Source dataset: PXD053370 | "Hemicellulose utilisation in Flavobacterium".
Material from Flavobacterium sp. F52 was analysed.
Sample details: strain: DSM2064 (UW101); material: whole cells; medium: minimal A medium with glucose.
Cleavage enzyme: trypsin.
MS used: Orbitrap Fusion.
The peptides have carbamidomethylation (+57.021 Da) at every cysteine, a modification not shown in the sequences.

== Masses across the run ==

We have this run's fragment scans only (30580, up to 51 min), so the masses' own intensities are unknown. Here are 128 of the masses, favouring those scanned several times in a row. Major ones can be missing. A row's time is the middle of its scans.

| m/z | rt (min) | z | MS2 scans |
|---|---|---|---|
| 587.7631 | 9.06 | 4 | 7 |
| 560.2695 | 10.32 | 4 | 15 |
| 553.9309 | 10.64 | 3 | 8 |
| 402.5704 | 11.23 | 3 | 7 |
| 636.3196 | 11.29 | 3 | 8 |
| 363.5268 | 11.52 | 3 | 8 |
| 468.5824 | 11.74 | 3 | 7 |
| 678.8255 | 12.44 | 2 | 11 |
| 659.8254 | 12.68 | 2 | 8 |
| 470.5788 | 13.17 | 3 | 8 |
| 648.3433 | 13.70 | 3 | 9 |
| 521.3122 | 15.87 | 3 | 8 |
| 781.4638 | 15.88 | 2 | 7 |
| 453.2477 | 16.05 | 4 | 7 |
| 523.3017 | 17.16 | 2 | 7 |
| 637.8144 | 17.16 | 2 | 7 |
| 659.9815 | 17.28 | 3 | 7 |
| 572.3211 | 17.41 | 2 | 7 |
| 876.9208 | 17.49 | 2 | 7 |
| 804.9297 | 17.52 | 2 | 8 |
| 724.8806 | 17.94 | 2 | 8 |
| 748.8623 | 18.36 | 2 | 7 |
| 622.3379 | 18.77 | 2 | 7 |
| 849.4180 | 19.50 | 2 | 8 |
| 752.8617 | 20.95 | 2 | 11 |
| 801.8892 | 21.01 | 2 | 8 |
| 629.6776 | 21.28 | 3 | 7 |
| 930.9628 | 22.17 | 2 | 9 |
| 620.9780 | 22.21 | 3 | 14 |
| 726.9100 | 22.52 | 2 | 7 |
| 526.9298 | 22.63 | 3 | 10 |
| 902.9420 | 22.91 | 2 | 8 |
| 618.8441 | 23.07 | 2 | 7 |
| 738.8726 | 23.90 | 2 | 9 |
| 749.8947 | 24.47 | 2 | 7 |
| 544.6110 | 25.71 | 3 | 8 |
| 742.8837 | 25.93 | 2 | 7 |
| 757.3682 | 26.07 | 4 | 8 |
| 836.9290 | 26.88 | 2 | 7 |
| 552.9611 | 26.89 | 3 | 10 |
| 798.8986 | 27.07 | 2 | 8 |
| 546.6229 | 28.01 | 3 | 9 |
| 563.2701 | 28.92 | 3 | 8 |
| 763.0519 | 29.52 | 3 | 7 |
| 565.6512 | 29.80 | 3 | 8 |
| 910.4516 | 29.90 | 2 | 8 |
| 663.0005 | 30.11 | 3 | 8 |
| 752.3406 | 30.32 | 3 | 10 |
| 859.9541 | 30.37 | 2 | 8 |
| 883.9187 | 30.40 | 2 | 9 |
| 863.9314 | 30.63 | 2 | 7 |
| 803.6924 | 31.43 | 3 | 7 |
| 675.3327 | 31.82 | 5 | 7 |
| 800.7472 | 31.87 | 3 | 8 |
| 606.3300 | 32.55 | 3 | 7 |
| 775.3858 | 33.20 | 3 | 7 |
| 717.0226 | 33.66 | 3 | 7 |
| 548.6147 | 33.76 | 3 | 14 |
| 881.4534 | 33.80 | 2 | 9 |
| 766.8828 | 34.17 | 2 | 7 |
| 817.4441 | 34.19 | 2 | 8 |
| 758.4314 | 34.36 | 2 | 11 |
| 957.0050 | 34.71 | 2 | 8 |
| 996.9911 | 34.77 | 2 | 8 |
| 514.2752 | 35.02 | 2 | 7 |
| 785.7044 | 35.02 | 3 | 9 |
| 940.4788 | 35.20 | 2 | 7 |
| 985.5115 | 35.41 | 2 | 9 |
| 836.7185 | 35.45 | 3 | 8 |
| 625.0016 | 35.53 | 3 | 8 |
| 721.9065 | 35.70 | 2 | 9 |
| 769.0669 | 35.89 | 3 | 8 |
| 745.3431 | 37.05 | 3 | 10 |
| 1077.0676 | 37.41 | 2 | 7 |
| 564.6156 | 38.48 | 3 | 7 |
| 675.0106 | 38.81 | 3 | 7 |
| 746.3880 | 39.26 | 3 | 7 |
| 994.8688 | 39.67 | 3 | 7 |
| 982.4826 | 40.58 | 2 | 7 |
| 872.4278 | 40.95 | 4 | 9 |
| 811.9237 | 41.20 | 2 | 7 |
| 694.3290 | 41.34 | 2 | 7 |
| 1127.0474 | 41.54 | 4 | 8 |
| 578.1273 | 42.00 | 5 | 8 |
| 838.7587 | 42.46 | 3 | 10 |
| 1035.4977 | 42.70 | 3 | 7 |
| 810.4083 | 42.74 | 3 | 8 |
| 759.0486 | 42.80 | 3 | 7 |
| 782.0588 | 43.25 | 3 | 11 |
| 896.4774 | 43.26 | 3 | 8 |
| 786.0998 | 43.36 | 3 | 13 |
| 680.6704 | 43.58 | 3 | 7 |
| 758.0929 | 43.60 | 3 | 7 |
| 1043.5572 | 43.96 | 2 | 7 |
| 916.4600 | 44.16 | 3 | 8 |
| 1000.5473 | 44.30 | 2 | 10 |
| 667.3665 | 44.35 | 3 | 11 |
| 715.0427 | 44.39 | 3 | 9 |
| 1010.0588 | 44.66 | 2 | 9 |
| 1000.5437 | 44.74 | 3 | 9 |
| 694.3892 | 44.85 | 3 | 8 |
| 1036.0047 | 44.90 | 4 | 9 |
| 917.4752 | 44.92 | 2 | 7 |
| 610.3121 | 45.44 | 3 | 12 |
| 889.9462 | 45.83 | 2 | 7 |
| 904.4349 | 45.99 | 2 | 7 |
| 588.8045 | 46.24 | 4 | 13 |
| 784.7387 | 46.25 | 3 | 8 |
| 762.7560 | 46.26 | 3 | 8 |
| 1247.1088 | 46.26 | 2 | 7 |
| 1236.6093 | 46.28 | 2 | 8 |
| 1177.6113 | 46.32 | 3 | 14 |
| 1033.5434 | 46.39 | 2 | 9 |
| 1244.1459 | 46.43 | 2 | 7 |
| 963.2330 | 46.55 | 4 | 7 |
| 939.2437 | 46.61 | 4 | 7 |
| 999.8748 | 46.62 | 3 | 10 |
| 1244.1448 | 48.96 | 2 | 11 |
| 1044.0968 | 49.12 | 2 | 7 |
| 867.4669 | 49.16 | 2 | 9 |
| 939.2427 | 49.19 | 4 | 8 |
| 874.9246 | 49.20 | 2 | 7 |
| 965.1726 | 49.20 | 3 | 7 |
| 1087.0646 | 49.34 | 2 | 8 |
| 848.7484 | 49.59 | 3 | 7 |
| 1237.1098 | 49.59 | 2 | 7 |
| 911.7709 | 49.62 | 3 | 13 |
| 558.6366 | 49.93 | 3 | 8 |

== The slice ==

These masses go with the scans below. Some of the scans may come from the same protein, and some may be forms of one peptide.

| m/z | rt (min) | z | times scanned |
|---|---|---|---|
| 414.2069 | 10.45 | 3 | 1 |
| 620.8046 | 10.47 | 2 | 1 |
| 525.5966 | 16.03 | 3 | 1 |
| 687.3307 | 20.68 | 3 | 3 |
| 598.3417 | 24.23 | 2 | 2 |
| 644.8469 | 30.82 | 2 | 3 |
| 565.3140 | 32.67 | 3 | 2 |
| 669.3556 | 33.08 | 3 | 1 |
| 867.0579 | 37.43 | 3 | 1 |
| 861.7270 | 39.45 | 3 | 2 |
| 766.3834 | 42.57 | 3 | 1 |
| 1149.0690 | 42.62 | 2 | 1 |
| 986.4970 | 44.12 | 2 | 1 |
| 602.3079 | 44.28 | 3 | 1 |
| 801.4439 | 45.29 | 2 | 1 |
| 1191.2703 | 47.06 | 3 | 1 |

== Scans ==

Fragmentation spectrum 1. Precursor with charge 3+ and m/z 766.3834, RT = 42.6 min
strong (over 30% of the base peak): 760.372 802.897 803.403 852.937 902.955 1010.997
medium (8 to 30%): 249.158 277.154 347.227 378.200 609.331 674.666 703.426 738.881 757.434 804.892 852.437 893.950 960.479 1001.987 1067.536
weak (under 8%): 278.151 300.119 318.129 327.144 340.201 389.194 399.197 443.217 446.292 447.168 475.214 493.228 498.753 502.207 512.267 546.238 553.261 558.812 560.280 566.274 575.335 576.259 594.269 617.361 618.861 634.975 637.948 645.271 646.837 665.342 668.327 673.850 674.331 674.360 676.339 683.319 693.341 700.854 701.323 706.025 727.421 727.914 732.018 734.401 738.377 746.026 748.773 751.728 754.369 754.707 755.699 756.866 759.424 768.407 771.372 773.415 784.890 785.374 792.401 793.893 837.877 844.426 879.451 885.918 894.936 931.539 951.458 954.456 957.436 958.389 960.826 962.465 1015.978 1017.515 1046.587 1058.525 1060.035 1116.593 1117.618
Fragment ions:
347.23 → y3 +LSK
446.29 → y4 +V
575.34 → y5 +E
703.43 → y6 +K
931.54 → y8 +DI
558.81 → y10²⁺ +AN
609.33 → y11²⁺ +T
673.85 → y12²⁺ +E
738.38 → y13²⁺ +E
802.90 → y14²⁺ +E
852.44 → y15²⁺ +V
902.96 → y16²⁺ +T
960.48 → y17²⁺ +D
1011.00 → y18²⁺ +T
674.33 → y18³⁺
1067.54 → y19²⁺ +L
277.15 → b2 +YL
378.20 → b3 +T
493.23 → b4 +D
594.27 → b5 +T
693.34 → b6 +V
665.34 → y12-NH3²⁺
793.89 → y14-H2O²⁺
893.95 → y16-H2O²⁺
951.46 → y17-H2O²⁺
1001.99 → y18-H2O²⁺
1058.53 → y19-H2O²⁺
475.21 → b4-H2O
576.26 → b5-H2O
249.16 → a2
566.27 → a5
760.37 → precursor-H2O³⁺
300.12 → int(TDT-H2O)
318.13 → int(TDT)
674.67 → y18³⁺+i
803.40 → y14²⁺+i
Peptide call: YLTDTVEEETANDIKEVLSK
Est. probability: 99%

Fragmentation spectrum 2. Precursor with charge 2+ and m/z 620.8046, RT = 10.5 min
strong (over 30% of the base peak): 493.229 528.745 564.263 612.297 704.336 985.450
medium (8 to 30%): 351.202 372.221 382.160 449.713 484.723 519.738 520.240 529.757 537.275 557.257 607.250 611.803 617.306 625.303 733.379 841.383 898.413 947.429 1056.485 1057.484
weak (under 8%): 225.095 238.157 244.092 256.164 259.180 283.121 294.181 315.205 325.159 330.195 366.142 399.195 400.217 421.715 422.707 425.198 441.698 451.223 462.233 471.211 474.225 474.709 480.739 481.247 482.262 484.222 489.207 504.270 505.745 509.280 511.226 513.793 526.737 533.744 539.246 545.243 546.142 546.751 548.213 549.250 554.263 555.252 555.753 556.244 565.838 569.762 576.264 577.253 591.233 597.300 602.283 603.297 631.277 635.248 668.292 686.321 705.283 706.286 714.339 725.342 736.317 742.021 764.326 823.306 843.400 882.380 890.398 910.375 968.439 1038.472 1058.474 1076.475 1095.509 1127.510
Fragment ions:
294.18 → y2 +FK
351.20 → y3 +G
617.31 → y5 +HE
704.34 → y6 +S
841.38 → y7 +H
898.41 → y8 +G
449.71 → y8²⁺
985.45 → y9 +S
493.23 → y9²⁺
1056.49 → y10 +A
528.75 → y10²⁺
1127.51 → y11 +A
564.26 → y11²⁺
256.16 → b3 +LAA
400.22 → b5 +SG
537.28 → b6 +H
890.40 → b9 +SHE
947.43 → b10 +G
474.23 → b10²⁺
462.23 → y4-H2O
686.32 → y6-H2O
968.44 → y9-NH3
484.22 → y9-H2O²⁺
484.72 → y9-NH3²⁺
1038.47 → y10-H2O
519.74 → y10-H2O²⁺
520.24 → y10-NH3²⁺
555.25 → y11-H2O²⁺
555.75 → y11-NH3²⁺
238.16 → b3-H2O
1076.48 → b11-H2O
372.22 → a5
509.28 → a6
611.80 → precursor-H2O²⁺
612.30 → precursor-NH3²⁺
225.10 → int(HS)
1057.48 → y10+i
Peptide call: LAASGHSHEGFK
Est. probability: 99%

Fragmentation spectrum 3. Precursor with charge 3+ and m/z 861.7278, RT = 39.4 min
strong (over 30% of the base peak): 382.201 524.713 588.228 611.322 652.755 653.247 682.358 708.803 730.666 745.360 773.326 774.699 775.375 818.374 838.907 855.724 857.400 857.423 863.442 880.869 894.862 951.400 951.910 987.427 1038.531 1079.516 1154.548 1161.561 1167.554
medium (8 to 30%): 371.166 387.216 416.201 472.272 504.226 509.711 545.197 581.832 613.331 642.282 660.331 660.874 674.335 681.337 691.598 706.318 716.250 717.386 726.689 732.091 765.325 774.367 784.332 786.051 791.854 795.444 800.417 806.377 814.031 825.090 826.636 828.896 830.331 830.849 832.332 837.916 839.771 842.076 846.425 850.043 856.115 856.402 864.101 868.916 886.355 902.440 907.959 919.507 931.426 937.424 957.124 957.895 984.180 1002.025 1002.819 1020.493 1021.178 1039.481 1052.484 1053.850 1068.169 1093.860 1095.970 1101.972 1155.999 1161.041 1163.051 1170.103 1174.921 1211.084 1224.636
Fragment ions:
611.32 → y5
682.36 → y6 +A
795.44 → y7 +L
1038.53 → y9 +NE
1167.55 → y10 +E
837.92 → y14²⁺
1020.49 → y17²⁺ +TTY
745.36 → y19³⁺ +GH
1161.04 → y20²⁺ +S
774.37 → y20³⁺
588.23 → b10²⁺
708.80 → b12²⁺ +QL
773.33 → b13²⁺ +E
894.86 → b15²⁺ +NE
951.40 → b16²⁺ +L
828.90 → y14-H2O²⁺
886.36 → b15-NH3²⁺
855.72 → precursor-H2O³⁺
Peptide call: MMSGHTTYHEQLENELASFVMK
Est. probability: 90%

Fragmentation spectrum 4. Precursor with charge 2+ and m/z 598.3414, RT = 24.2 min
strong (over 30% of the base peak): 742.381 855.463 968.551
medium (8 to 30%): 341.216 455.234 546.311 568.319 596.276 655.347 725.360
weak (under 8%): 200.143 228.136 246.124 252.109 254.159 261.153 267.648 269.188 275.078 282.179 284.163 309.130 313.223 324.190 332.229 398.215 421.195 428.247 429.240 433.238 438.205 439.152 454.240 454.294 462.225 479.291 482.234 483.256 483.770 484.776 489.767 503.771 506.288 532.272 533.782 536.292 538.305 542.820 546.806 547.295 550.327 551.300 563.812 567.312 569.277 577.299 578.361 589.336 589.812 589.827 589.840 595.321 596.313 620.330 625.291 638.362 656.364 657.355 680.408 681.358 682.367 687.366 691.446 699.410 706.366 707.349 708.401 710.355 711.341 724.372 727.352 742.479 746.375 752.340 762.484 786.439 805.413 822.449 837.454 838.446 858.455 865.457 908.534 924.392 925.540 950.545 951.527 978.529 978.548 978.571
Fragment ions:
261.15 → y2 +NK
398.22 → y3 +H
455.23 → y4 +G
568.32 → y5 +L
655.35 → y6 +S
742.38 → y7 +S
855.46 → y8 +I
968.55 → y9 +L
484.78 → y9²⁺
228.14 → b2 +NI
341.22 → b3 +L
454.29 → b4 +I
438.21 → y4-NH3
551.30 → y5-NH3
724.37 → y7-H2O
725.36 → y7-NH3
837.45 → y8-H2O
838.45 → y8-NH3
950.55 → y9-H2O
951.53 → y9-NH3
324.19 → b3-NH3
313.22 → a3
589.34 → precursor-H2O²⁺
589.83 → precursor-NH3²⁺
252.11 → int(HN)
309.13 → int(GHN)
589.84 → precursor-H2O²⁺+i
Peptide call: NILISSLGHNK
Est. probability: 99%
Source protein: Threonine aldolase (NU08_4000, A0A444VTR7, Flavobacterium anhuiense)

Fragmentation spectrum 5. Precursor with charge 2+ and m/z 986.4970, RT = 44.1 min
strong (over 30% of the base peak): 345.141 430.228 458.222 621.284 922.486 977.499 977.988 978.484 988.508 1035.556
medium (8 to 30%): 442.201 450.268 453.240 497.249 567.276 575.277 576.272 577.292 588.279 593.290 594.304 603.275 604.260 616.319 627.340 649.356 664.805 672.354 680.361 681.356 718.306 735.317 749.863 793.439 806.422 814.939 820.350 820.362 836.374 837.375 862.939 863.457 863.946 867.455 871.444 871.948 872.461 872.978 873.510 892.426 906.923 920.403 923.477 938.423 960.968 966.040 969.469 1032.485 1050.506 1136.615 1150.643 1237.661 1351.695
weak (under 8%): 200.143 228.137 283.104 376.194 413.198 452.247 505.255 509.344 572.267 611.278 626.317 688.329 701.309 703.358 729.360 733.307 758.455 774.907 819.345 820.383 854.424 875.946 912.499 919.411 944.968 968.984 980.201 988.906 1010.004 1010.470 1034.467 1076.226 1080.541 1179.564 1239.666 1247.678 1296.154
Fragment ions:
452.25 → y4
567.28 → y5 +D
680.36 → y6 +I
793.44 → y7 +I
922.49 → y8 +E
1035.56 → y9 +L
1136.62 → y10 +T
1237.66 → y11 +T
1351.70 → y12 +N
871.44 → y15²⁺ +NIY
345.14 → b3 +TEN
458.22 → b4 +I
621.28 → b5 +Y
735.32 → b6 +N
836.37 → b7 +T
1050.51 → b9 +TL
1179.56 → b10 +E
453.24 → y8-NH3²⁺
862.94 → y15-NH3²⁺
603.28 → b5-H2O
604.26 → b5-NH3
718.31 → b6-NH3
819.35 → b7-NH3
919.41 → b8-H2O
920.40 → b8-NH3
1032.49 → b9-H2O
430.23 → a4
593.29 → a5
977.50 → precursor-H2O²⁺
977.99 → precursor-NH3²⁺
820.35 → b7-NH3+i
871.95 → y15²⁺+i
978.48 → precursor-NH3²⁺+i
Peptide call: TENIYNTTLEIIDYAAK
Est. probability: 99%

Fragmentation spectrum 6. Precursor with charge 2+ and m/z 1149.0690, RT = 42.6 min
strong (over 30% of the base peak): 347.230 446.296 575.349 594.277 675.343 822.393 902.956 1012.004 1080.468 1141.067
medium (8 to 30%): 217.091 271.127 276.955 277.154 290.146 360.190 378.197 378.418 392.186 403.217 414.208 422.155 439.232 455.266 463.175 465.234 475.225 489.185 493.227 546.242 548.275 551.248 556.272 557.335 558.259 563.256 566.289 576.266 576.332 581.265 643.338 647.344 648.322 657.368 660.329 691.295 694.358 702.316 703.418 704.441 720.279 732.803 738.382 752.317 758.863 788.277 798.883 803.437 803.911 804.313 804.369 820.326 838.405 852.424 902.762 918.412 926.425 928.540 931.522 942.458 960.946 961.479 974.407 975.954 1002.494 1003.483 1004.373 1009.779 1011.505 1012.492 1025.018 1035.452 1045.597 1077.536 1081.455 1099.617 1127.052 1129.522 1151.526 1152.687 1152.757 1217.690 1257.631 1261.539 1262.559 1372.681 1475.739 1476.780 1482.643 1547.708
Same neutral mass as scan 1, at another charge and at about the same time. Shared peaks include scan 1's b4, b5, y3, y4, y5, y13²⁺, y15²⁺ and y16²⁺.
Fragment ions:
347.23 → y3 +LSK
446.30 → y4 +V
575.35 → y5 +E
1045.60 → y9
1217.69 → y11 +TA
1475.74 → y13 +EE
738.38 → y13²⁺
852.42 → y15²⁺ +VE
902.96 → y16²⁺ +T
277.15 → b2 +YL
378.20 → b3 +T
493.23 → b4 +D
594.28 → b5 +T
822.39 → b7 +VE
1080.47 → b9 +EE
926.43 → b16²⁺
975.95 → b17²⁺ +V
557.34 → y5-H2O
1099.62 → y10-NH3
1002.49 → y18-NH3²⁺
360.19 → b3-H2O
475.23 → b4-H2O
576.27 → b5-H2O
675.34 → b6-H2O
804.37 → b7-H2O
465.23 → a4
Peptide call: YLTDTVEEETANDIKEVLSK
Est. probability: 99%

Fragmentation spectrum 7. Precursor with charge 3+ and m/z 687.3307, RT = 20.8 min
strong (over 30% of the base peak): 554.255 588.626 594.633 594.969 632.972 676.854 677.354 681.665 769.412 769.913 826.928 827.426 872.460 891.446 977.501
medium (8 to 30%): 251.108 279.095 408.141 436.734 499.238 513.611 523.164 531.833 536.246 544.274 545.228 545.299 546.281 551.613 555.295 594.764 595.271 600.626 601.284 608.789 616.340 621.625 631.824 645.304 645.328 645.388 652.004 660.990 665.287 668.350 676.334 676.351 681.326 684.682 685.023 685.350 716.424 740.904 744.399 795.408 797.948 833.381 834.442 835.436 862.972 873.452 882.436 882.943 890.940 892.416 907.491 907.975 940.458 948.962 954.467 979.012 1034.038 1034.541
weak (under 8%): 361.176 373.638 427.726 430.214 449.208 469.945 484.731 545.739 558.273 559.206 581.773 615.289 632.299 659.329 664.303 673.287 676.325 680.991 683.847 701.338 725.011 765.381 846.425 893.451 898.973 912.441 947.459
Fragment ions:
545.30 → y4
616.34 → y5 +A
744.40 → y6 +Q
872.46 → y7 +Q
436.73 → y7²⁺
676.85 → y11²⁺
740.90 → y12²⁺ +K
769.41 → y13²⁺ +G
826.93 → y14²⁺ +N[Deamidated]
891.45 → y15²⁺ +E
594.63 → y15³⁺
948.96 → y16²⁺ +D
632.97 → y16³⁺
279.10 → b2 +YD
408.14 → b3 +E
523.16 → b4 +N[Deamidated]
545.23 → b9²⁺
594.76 → b10²⁺ +V
427.73 → y7-H2O²⁺
546.28 → y9-NH3²⁺
668.35 → y11-NH3²⁺
882.44 → y15-H2O²⁺
882.94 → y15-NH3²⁺
940.46 → y16-NH3²⁺
681.33 → precursor-H2O³⁺
681.67 → precursor-NH3³⁺
594.97 → y15³⁺+i
677.35 → y11²⁺+i
769.91 → y13²⁺+i
827.43 → y14²⁺+i
Peptide call: YDEN[Deamidated]GKPFHVQQAEQIR
Est. probability: 99%

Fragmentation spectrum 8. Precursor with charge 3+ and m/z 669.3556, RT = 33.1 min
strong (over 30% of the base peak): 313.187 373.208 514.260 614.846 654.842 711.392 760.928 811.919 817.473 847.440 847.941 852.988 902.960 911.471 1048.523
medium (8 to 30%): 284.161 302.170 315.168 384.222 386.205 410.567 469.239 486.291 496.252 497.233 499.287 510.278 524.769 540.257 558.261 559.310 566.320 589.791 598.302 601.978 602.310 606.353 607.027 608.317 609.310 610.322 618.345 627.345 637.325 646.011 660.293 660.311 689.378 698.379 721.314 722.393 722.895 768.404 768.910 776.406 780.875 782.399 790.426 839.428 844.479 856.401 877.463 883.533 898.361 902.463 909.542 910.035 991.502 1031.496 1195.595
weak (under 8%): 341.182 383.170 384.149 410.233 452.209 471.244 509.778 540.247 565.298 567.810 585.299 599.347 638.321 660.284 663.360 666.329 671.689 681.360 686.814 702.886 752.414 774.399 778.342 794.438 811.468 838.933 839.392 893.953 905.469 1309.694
Fragment ions:
618.35 → y5
689.38 → y6 +A
790.43 → y7 +T
877.46 → y8 +S
991.50 → y9 +N
496.25 → y9²⁺
1048.52 → y10 +G
524.77 → y10²⁺
1195.60 → y11 +F
598.30 → y11²⁺
654.84 → y12²⁺ +L
711.39 → y13²⁺ +I
768.40 → y14²⁺ +N
811.92 → y15²⁺ +S
847.44 → y16²⁺ +A
565.30 → y16³⁺
911.47 → y17²⁺ +Q
313.19 → b3 +AIQ
384.22 → b4 +A
585.30 → b6 +SN
698.38 → b7 +I
811.47 → b8 +L
486.29 → y4-NH3
1031.50 → y10-NH3
589.79 → y11-NH3²⁺
838.93 → y16-NH3²⁺
902.46 → y17-H2O²⁺
902.96 → y17-NH3²⁺
681.36 → b7-NH3
794.44 → b8-NH3
663.36 → precursor-H2O³⁺
315.17 → int(SNI)
386.21 → int(ASNI)
768.91 → y14²⁺+i
839.43 → y16-NH3²⁺+i
847.94 → y16²⁺+i
Peptide call: AIQASNILFGNSTADDLKK
Est. probability: 99%

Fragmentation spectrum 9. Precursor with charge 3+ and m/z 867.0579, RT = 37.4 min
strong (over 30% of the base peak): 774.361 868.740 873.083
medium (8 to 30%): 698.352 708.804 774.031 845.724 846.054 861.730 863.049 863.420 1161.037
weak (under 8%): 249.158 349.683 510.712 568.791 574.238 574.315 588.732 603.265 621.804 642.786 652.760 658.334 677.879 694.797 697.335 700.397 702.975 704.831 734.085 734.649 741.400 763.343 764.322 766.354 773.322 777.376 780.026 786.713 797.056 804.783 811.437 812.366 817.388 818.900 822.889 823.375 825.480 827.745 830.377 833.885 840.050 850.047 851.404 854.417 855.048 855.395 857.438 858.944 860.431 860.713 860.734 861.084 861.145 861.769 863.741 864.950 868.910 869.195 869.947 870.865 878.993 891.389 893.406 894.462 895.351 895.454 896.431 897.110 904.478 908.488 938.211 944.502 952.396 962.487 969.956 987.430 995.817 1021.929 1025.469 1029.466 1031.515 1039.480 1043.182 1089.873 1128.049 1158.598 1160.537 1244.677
Compared with scan 3, the neutral mass is about 15.99 Da heavier. Recurring here: scan 3's b12²⁺ and b13²⁺. Moved by the same mass: scan 3's y6 to 698.35, y7 to 811.44.
Fragment ions:
698.35 → y6
349.68 → y6²⁺
811.44 → y7 +L
777.38 → y13²⁺
823.38 → y21³⁺
708.80 → b12²⁺
773.32 → b13²⁺ +E
1160.54 → y20-NH3²⁺
764.32 → b13-H2O²⁺
1021.93 → b18-NH3²⁺
845.72 → precursor-CH4SO³⁺
846.05 → precursor-CH4SO³⁺+i
1161.04 → y20-NH3²⁺+i
Peptide call: MMSGHTTYHEQLENELASFVM[Oxidation]K
Est. probability: 60%

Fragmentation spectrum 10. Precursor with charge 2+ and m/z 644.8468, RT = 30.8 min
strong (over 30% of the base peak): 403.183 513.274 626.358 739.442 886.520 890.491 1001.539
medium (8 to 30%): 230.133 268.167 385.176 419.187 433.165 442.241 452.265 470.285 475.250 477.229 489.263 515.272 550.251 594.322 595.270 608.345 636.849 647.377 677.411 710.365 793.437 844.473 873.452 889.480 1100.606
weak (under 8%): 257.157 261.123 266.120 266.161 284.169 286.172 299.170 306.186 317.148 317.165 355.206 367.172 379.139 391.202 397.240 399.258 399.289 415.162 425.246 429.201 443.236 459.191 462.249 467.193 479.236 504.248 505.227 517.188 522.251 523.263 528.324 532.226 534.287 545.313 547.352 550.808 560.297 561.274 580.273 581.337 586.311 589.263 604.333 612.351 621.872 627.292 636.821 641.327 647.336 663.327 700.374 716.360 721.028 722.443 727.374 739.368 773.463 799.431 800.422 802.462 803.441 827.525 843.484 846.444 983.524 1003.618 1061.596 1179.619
Fragment ions:
284.17 → y2 +HK
355.21 → y3 +A
442.24 → y4 +S
513.27 → y5 +A
626.36 → y6 +L
739.44 → y7 +I
886.52 → y8 +F
1001.54 → y9 +D
1100.61 → y10 +V
550.81 → y10²⁺
594.32 → y11²⁺ +S
403.18 → b4
550.25 → b5 +F
663.33 → b6 +I
266.16 → y2-H2O
608.35 → y6-H2O
983.52 → y9-H2O
385.18 → b4-H2O
522.25 → a5
367.17 → int(ASAH)
475.25 → int(VDFI)
Peptide call: TSVDFILASAHK
Est. probability: 99%

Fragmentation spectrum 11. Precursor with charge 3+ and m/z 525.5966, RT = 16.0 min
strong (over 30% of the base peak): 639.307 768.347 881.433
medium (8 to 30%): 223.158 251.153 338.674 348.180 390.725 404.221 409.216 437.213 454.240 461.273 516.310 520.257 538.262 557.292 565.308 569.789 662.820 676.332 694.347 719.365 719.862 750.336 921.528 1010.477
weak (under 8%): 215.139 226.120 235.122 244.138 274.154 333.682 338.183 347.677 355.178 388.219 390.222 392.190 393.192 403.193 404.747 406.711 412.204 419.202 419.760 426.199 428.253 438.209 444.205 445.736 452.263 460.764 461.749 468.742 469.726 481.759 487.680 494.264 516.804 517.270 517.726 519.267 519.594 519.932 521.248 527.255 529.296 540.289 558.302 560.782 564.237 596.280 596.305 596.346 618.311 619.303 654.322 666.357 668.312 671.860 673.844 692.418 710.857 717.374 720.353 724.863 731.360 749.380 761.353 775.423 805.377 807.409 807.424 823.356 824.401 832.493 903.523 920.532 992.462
Fragment ions:
338.18 → y2 +YR
409.22 → y3 +A
538.26 → y4 +E
639.31 → y5 +T
768.35 → y6 +E
881.43 → y7 +I
1010.48 → y8 +E
569.79 → y9²⁺ +K
662.82 → y11²⁺ +AD
719.37 → y12²⁺ +L
251.15 → b2 +HL
437.21 → b4 +AD
565.31 → b5 +K
694.35 → b6 +E
347.68 → b6²⁺
807.42 → b7 +I
404.22 → b7²⁺
468.74 → b8²⁺ +E
519.27 → b9²⁺ +T
619.30 → b11²⁺ +EA
392.19 → y3-NH3
520.26 → y4-H2O
750.34 → y6-H2O
992.46 → y8-H2O
560.78 → y9-H2O²⁺
710.86 → y12-NH3²⁺
419.20 → b4-H2O
274.15 → b5-H2O²⁺
676.33 → b6-H2O
338.67 → b6-H2O²⁺
223.16 → a2
666.36 → a6
519.59 → precursor-H2O³⁺
519.93 → precursor-NH3³⁺
444.21 → int(ADKE)
719.86 → y12²⁺+i
Peptide call: HLADKEIETEAYR
Est. probability: 99%

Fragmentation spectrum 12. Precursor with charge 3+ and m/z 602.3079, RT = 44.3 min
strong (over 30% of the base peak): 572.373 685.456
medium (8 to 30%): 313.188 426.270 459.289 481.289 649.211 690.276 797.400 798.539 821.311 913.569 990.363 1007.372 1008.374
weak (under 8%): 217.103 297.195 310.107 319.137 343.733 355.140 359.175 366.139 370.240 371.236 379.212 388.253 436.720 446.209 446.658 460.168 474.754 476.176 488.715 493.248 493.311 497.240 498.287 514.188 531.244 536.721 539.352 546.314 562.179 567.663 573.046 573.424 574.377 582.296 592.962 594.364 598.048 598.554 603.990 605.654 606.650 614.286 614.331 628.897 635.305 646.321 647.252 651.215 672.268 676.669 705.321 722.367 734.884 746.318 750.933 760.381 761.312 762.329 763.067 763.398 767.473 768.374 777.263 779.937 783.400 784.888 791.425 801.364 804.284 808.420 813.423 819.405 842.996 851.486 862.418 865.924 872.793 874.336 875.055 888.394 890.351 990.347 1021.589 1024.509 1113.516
Fragment ions:
388.25 → y3 +QLK
459.29 → y4 +A
572.37 → y5 +I
685.46 → y6 +I
798.54 → y7 +L
913.57 → y8 +D
359.18 → b3 +VMQ
446.21 → b4 +S
690.28 → b6 +ED
821.31 → b7 +M
1007.37 → b9 +AD
370.24 → y3-H2O
672.27 → b6-H2O
804.28 → b7-NH3
874.34 → b8-H2O
990.35 → b9-NH3
313.19 → int(IAQ)
426.27 → int(IIAQ)
460.17 → int(QSED)
476.18 → int(MQSE)
1008.37 → b9+i
Peptide call: VMQSEDMADLIIAQLK
Est. probability: 99%
Source protein: 3-ketoacyl-(Acyl-carrier-protein) reductase (NU08_0042, A0A444W3Y8, Flavobacterium anhuiense)

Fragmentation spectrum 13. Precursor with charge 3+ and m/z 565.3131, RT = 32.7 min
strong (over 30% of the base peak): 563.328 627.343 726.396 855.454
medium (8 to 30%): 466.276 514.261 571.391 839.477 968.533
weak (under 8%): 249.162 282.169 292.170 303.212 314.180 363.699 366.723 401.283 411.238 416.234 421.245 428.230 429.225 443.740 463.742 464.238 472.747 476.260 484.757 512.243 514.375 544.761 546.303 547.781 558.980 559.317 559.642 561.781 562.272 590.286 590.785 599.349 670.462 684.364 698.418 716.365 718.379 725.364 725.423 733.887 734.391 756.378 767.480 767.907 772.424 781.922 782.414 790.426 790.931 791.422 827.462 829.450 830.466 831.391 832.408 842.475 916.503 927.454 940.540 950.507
Fragment ions:
303.21 → y2 +KR
466.28 → y3 +Y
563.33 → y4 +P
282.17 → y4²⁺
726.40 → y5 +Y
363.70 → y5²⁺
839.48 → y6 +L
484.76 → y7²⁺ +E
514.26 → b4
627.34 → b5 +L
314.18 → b5²⁺
855.45 → b7 +VE
428.23 → b7²⁺
968.53 → b8 +L
546.30 → y4-NH3
950.51 → y7-H2O
476.26 → b8-NH3²⁺
599.35 → a5
827.46 → a7
940.54 → a8
559.32 → precursor-H2O³⁺
559.64 → precursor-NH3³⁺
Peptide call: ERLDLVELYPYKR
Est. probability: 99%

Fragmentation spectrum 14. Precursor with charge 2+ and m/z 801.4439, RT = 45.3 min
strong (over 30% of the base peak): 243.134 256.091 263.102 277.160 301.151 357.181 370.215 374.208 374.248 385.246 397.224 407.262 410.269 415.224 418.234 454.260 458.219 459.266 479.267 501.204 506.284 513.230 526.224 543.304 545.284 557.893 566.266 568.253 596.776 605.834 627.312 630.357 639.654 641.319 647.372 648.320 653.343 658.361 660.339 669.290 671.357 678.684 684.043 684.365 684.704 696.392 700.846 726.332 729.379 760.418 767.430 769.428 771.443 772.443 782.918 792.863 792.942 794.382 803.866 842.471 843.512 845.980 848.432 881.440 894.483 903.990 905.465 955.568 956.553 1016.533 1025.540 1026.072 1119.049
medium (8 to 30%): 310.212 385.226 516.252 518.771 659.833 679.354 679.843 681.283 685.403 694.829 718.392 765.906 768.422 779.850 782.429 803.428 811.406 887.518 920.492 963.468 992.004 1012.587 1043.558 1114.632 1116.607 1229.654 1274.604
Fragment ions:
760.42 → y7
301.15 → b3 +GKD
545.28 → b5 +LM
658.36 → b6 +L
771.44 → b7 +L
842.47 → b8 +A
955.57 → b9 +I
1012.59 → b10 +G
243.13 → y2-H2O
605.83 → b12-H2O²⁺
792.94 → precursor-NH3²⁺
Peptide call: GKDLMLLAIGESIEL
Est. probability: 90%

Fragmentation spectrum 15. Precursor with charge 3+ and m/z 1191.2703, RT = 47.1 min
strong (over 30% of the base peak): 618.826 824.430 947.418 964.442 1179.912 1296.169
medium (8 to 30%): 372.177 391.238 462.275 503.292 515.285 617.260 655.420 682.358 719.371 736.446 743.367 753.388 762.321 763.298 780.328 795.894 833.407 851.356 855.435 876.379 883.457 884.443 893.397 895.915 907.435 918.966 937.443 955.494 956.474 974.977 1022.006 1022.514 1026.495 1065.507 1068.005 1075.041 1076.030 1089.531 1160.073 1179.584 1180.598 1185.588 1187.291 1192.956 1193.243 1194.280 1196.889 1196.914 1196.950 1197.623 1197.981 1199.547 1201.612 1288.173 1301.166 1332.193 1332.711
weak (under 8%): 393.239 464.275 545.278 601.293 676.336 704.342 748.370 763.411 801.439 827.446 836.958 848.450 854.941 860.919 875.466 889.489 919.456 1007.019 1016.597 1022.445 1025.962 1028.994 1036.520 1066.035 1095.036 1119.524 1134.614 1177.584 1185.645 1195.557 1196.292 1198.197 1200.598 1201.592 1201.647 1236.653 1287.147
Fragment ions:
391.24 → y3 +MLK
462.28 → y4 +A
682.36 → y6 +GY
753.39 → y7 +A
824.43 → y8 +A
1026.50 → y10 +AM
1236.65 → y12 +PL
618.83 → y12²⁺
854.94 → y17²⁺
883.46 → y18²⁺ +G
918.97 → y19²⁺ +A
372.18 → b3 +EEI
617.26 → b5 +MN
780.33 → b6 +Y
893.40 → b7 +L
964.44 → b8 +A
795.89 → y16-NH3²⁺
762.32 → b6-H2O
763.30 → b6-NH3
876.38 → b7-NH3
947.42 → b8-NH3
855.44 → y17²⁺+i
Peptide call: EEIMNYLAP[Oxidation]LGPVYQAGTLSGNPLAMAAGYAMLK at M+1
Est. probability: 30%
Other possibilities: EEIMNYLAPLGP[Oxidation]VYQAGTLSGNPLAMAAGYAMLK at M+1 (prob. 30%); EEIMNYLAPLGPVYQAGTLSGNPLAM[Oxidation]AAGYAMLK at M+1 (prob. 20%)

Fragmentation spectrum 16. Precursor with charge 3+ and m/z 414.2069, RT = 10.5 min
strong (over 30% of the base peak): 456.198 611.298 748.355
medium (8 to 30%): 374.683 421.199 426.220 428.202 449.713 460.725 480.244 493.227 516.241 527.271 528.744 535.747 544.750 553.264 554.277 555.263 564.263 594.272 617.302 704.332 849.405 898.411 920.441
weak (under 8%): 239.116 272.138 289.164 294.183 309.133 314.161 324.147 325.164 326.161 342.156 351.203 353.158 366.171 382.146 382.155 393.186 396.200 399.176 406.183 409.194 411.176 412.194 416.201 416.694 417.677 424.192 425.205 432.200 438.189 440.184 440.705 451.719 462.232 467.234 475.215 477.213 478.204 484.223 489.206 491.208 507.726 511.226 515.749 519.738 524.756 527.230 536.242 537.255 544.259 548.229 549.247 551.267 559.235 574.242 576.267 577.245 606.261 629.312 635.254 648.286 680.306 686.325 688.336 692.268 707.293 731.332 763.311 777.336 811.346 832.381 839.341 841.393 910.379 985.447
The same neutral mass as scan 2, in a different charge state and at about the same time. Shared peaks include that scan's y6, y7, y8, y8²⁺, y9, y9²⁺, y10²⁺ and y11²⁺.
Fragment ions:
294.18 → y2 +FK
351.20 → y3 +G
480.24 → y4 +E
617.30 → y5 +H
704.33 → y6 +S
841.39 → y7 +H
421.20 → y7²⁺
898.41 → y8 +G
449.71 → y8²⁺
985.45 → y9 +S
493.23 → y9²⁺
528.74 → y10²⁺ +A
564.26 → y11²⁺ +A
462.23 → y4-H2O
686.33 → y6-H2O
412.19 → y7-H2O²⁺
440.71 → y8-H2O²⁺
484.22 → y9-H2O²⁺
519.74 → y10-H2O²⁺
555.26 → y11-H2O²⁺
353.16 → int(ASGH)
Peptide call: LAASGHSHEGFK
Est. probability: 99%

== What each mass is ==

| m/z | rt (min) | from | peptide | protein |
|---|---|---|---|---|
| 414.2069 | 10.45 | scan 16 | LAASGHSHEGFK | - |
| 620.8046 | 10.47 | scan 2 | LAASGHSHEGFK | - |
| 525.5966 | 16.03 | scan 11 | HLADKEIETEAYR | - |
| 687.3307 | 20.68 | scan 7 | YDEN[Deamidated]GKPFHVQQAEQIR | - |
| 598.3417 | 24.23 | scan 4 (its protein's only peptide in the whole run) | NILISSLGHNK | Threonine aldolase (A0A444VTR7) (rests on one peptide) |
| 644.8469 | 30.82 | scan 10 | TSVDFILASAHK | - |
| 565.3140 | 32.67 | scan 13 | ERLDLVELYPYKR | - |
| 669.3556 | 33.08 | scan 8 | AIQASNILFGNSTADDLKK | - |
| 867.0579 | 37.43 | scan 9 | MMSGHTTYHEQLENELASFVM[Oxidation]K (uncertain) | - |
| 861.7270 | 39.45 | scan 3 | MMSGHTTYHEQLENELASFVMK | - |
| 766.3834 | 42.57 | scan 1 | YLTDTVEEETANDIKEVLSK | - |
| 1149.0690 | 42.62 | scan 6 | YLTDTVEEETANDIKEVLSK | - |
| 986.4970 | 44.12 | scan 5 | TENIYNTTLEIIDYAAK | - |
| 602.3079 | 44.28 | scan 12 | VMQSEDMADLIIAQLK | 3-ketoacyl-(Acyl-carrier-protein) reductase (A0A444W3Y8) |
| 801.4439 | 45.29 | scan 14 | GKDLMLLAIGESIEL | - |
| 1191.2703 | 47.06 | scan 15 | EEIMNYLAP[Oxidation]LGPVYQAGTLSGNPLAMAAGYAMLK at M+1 (site uncertain) | - |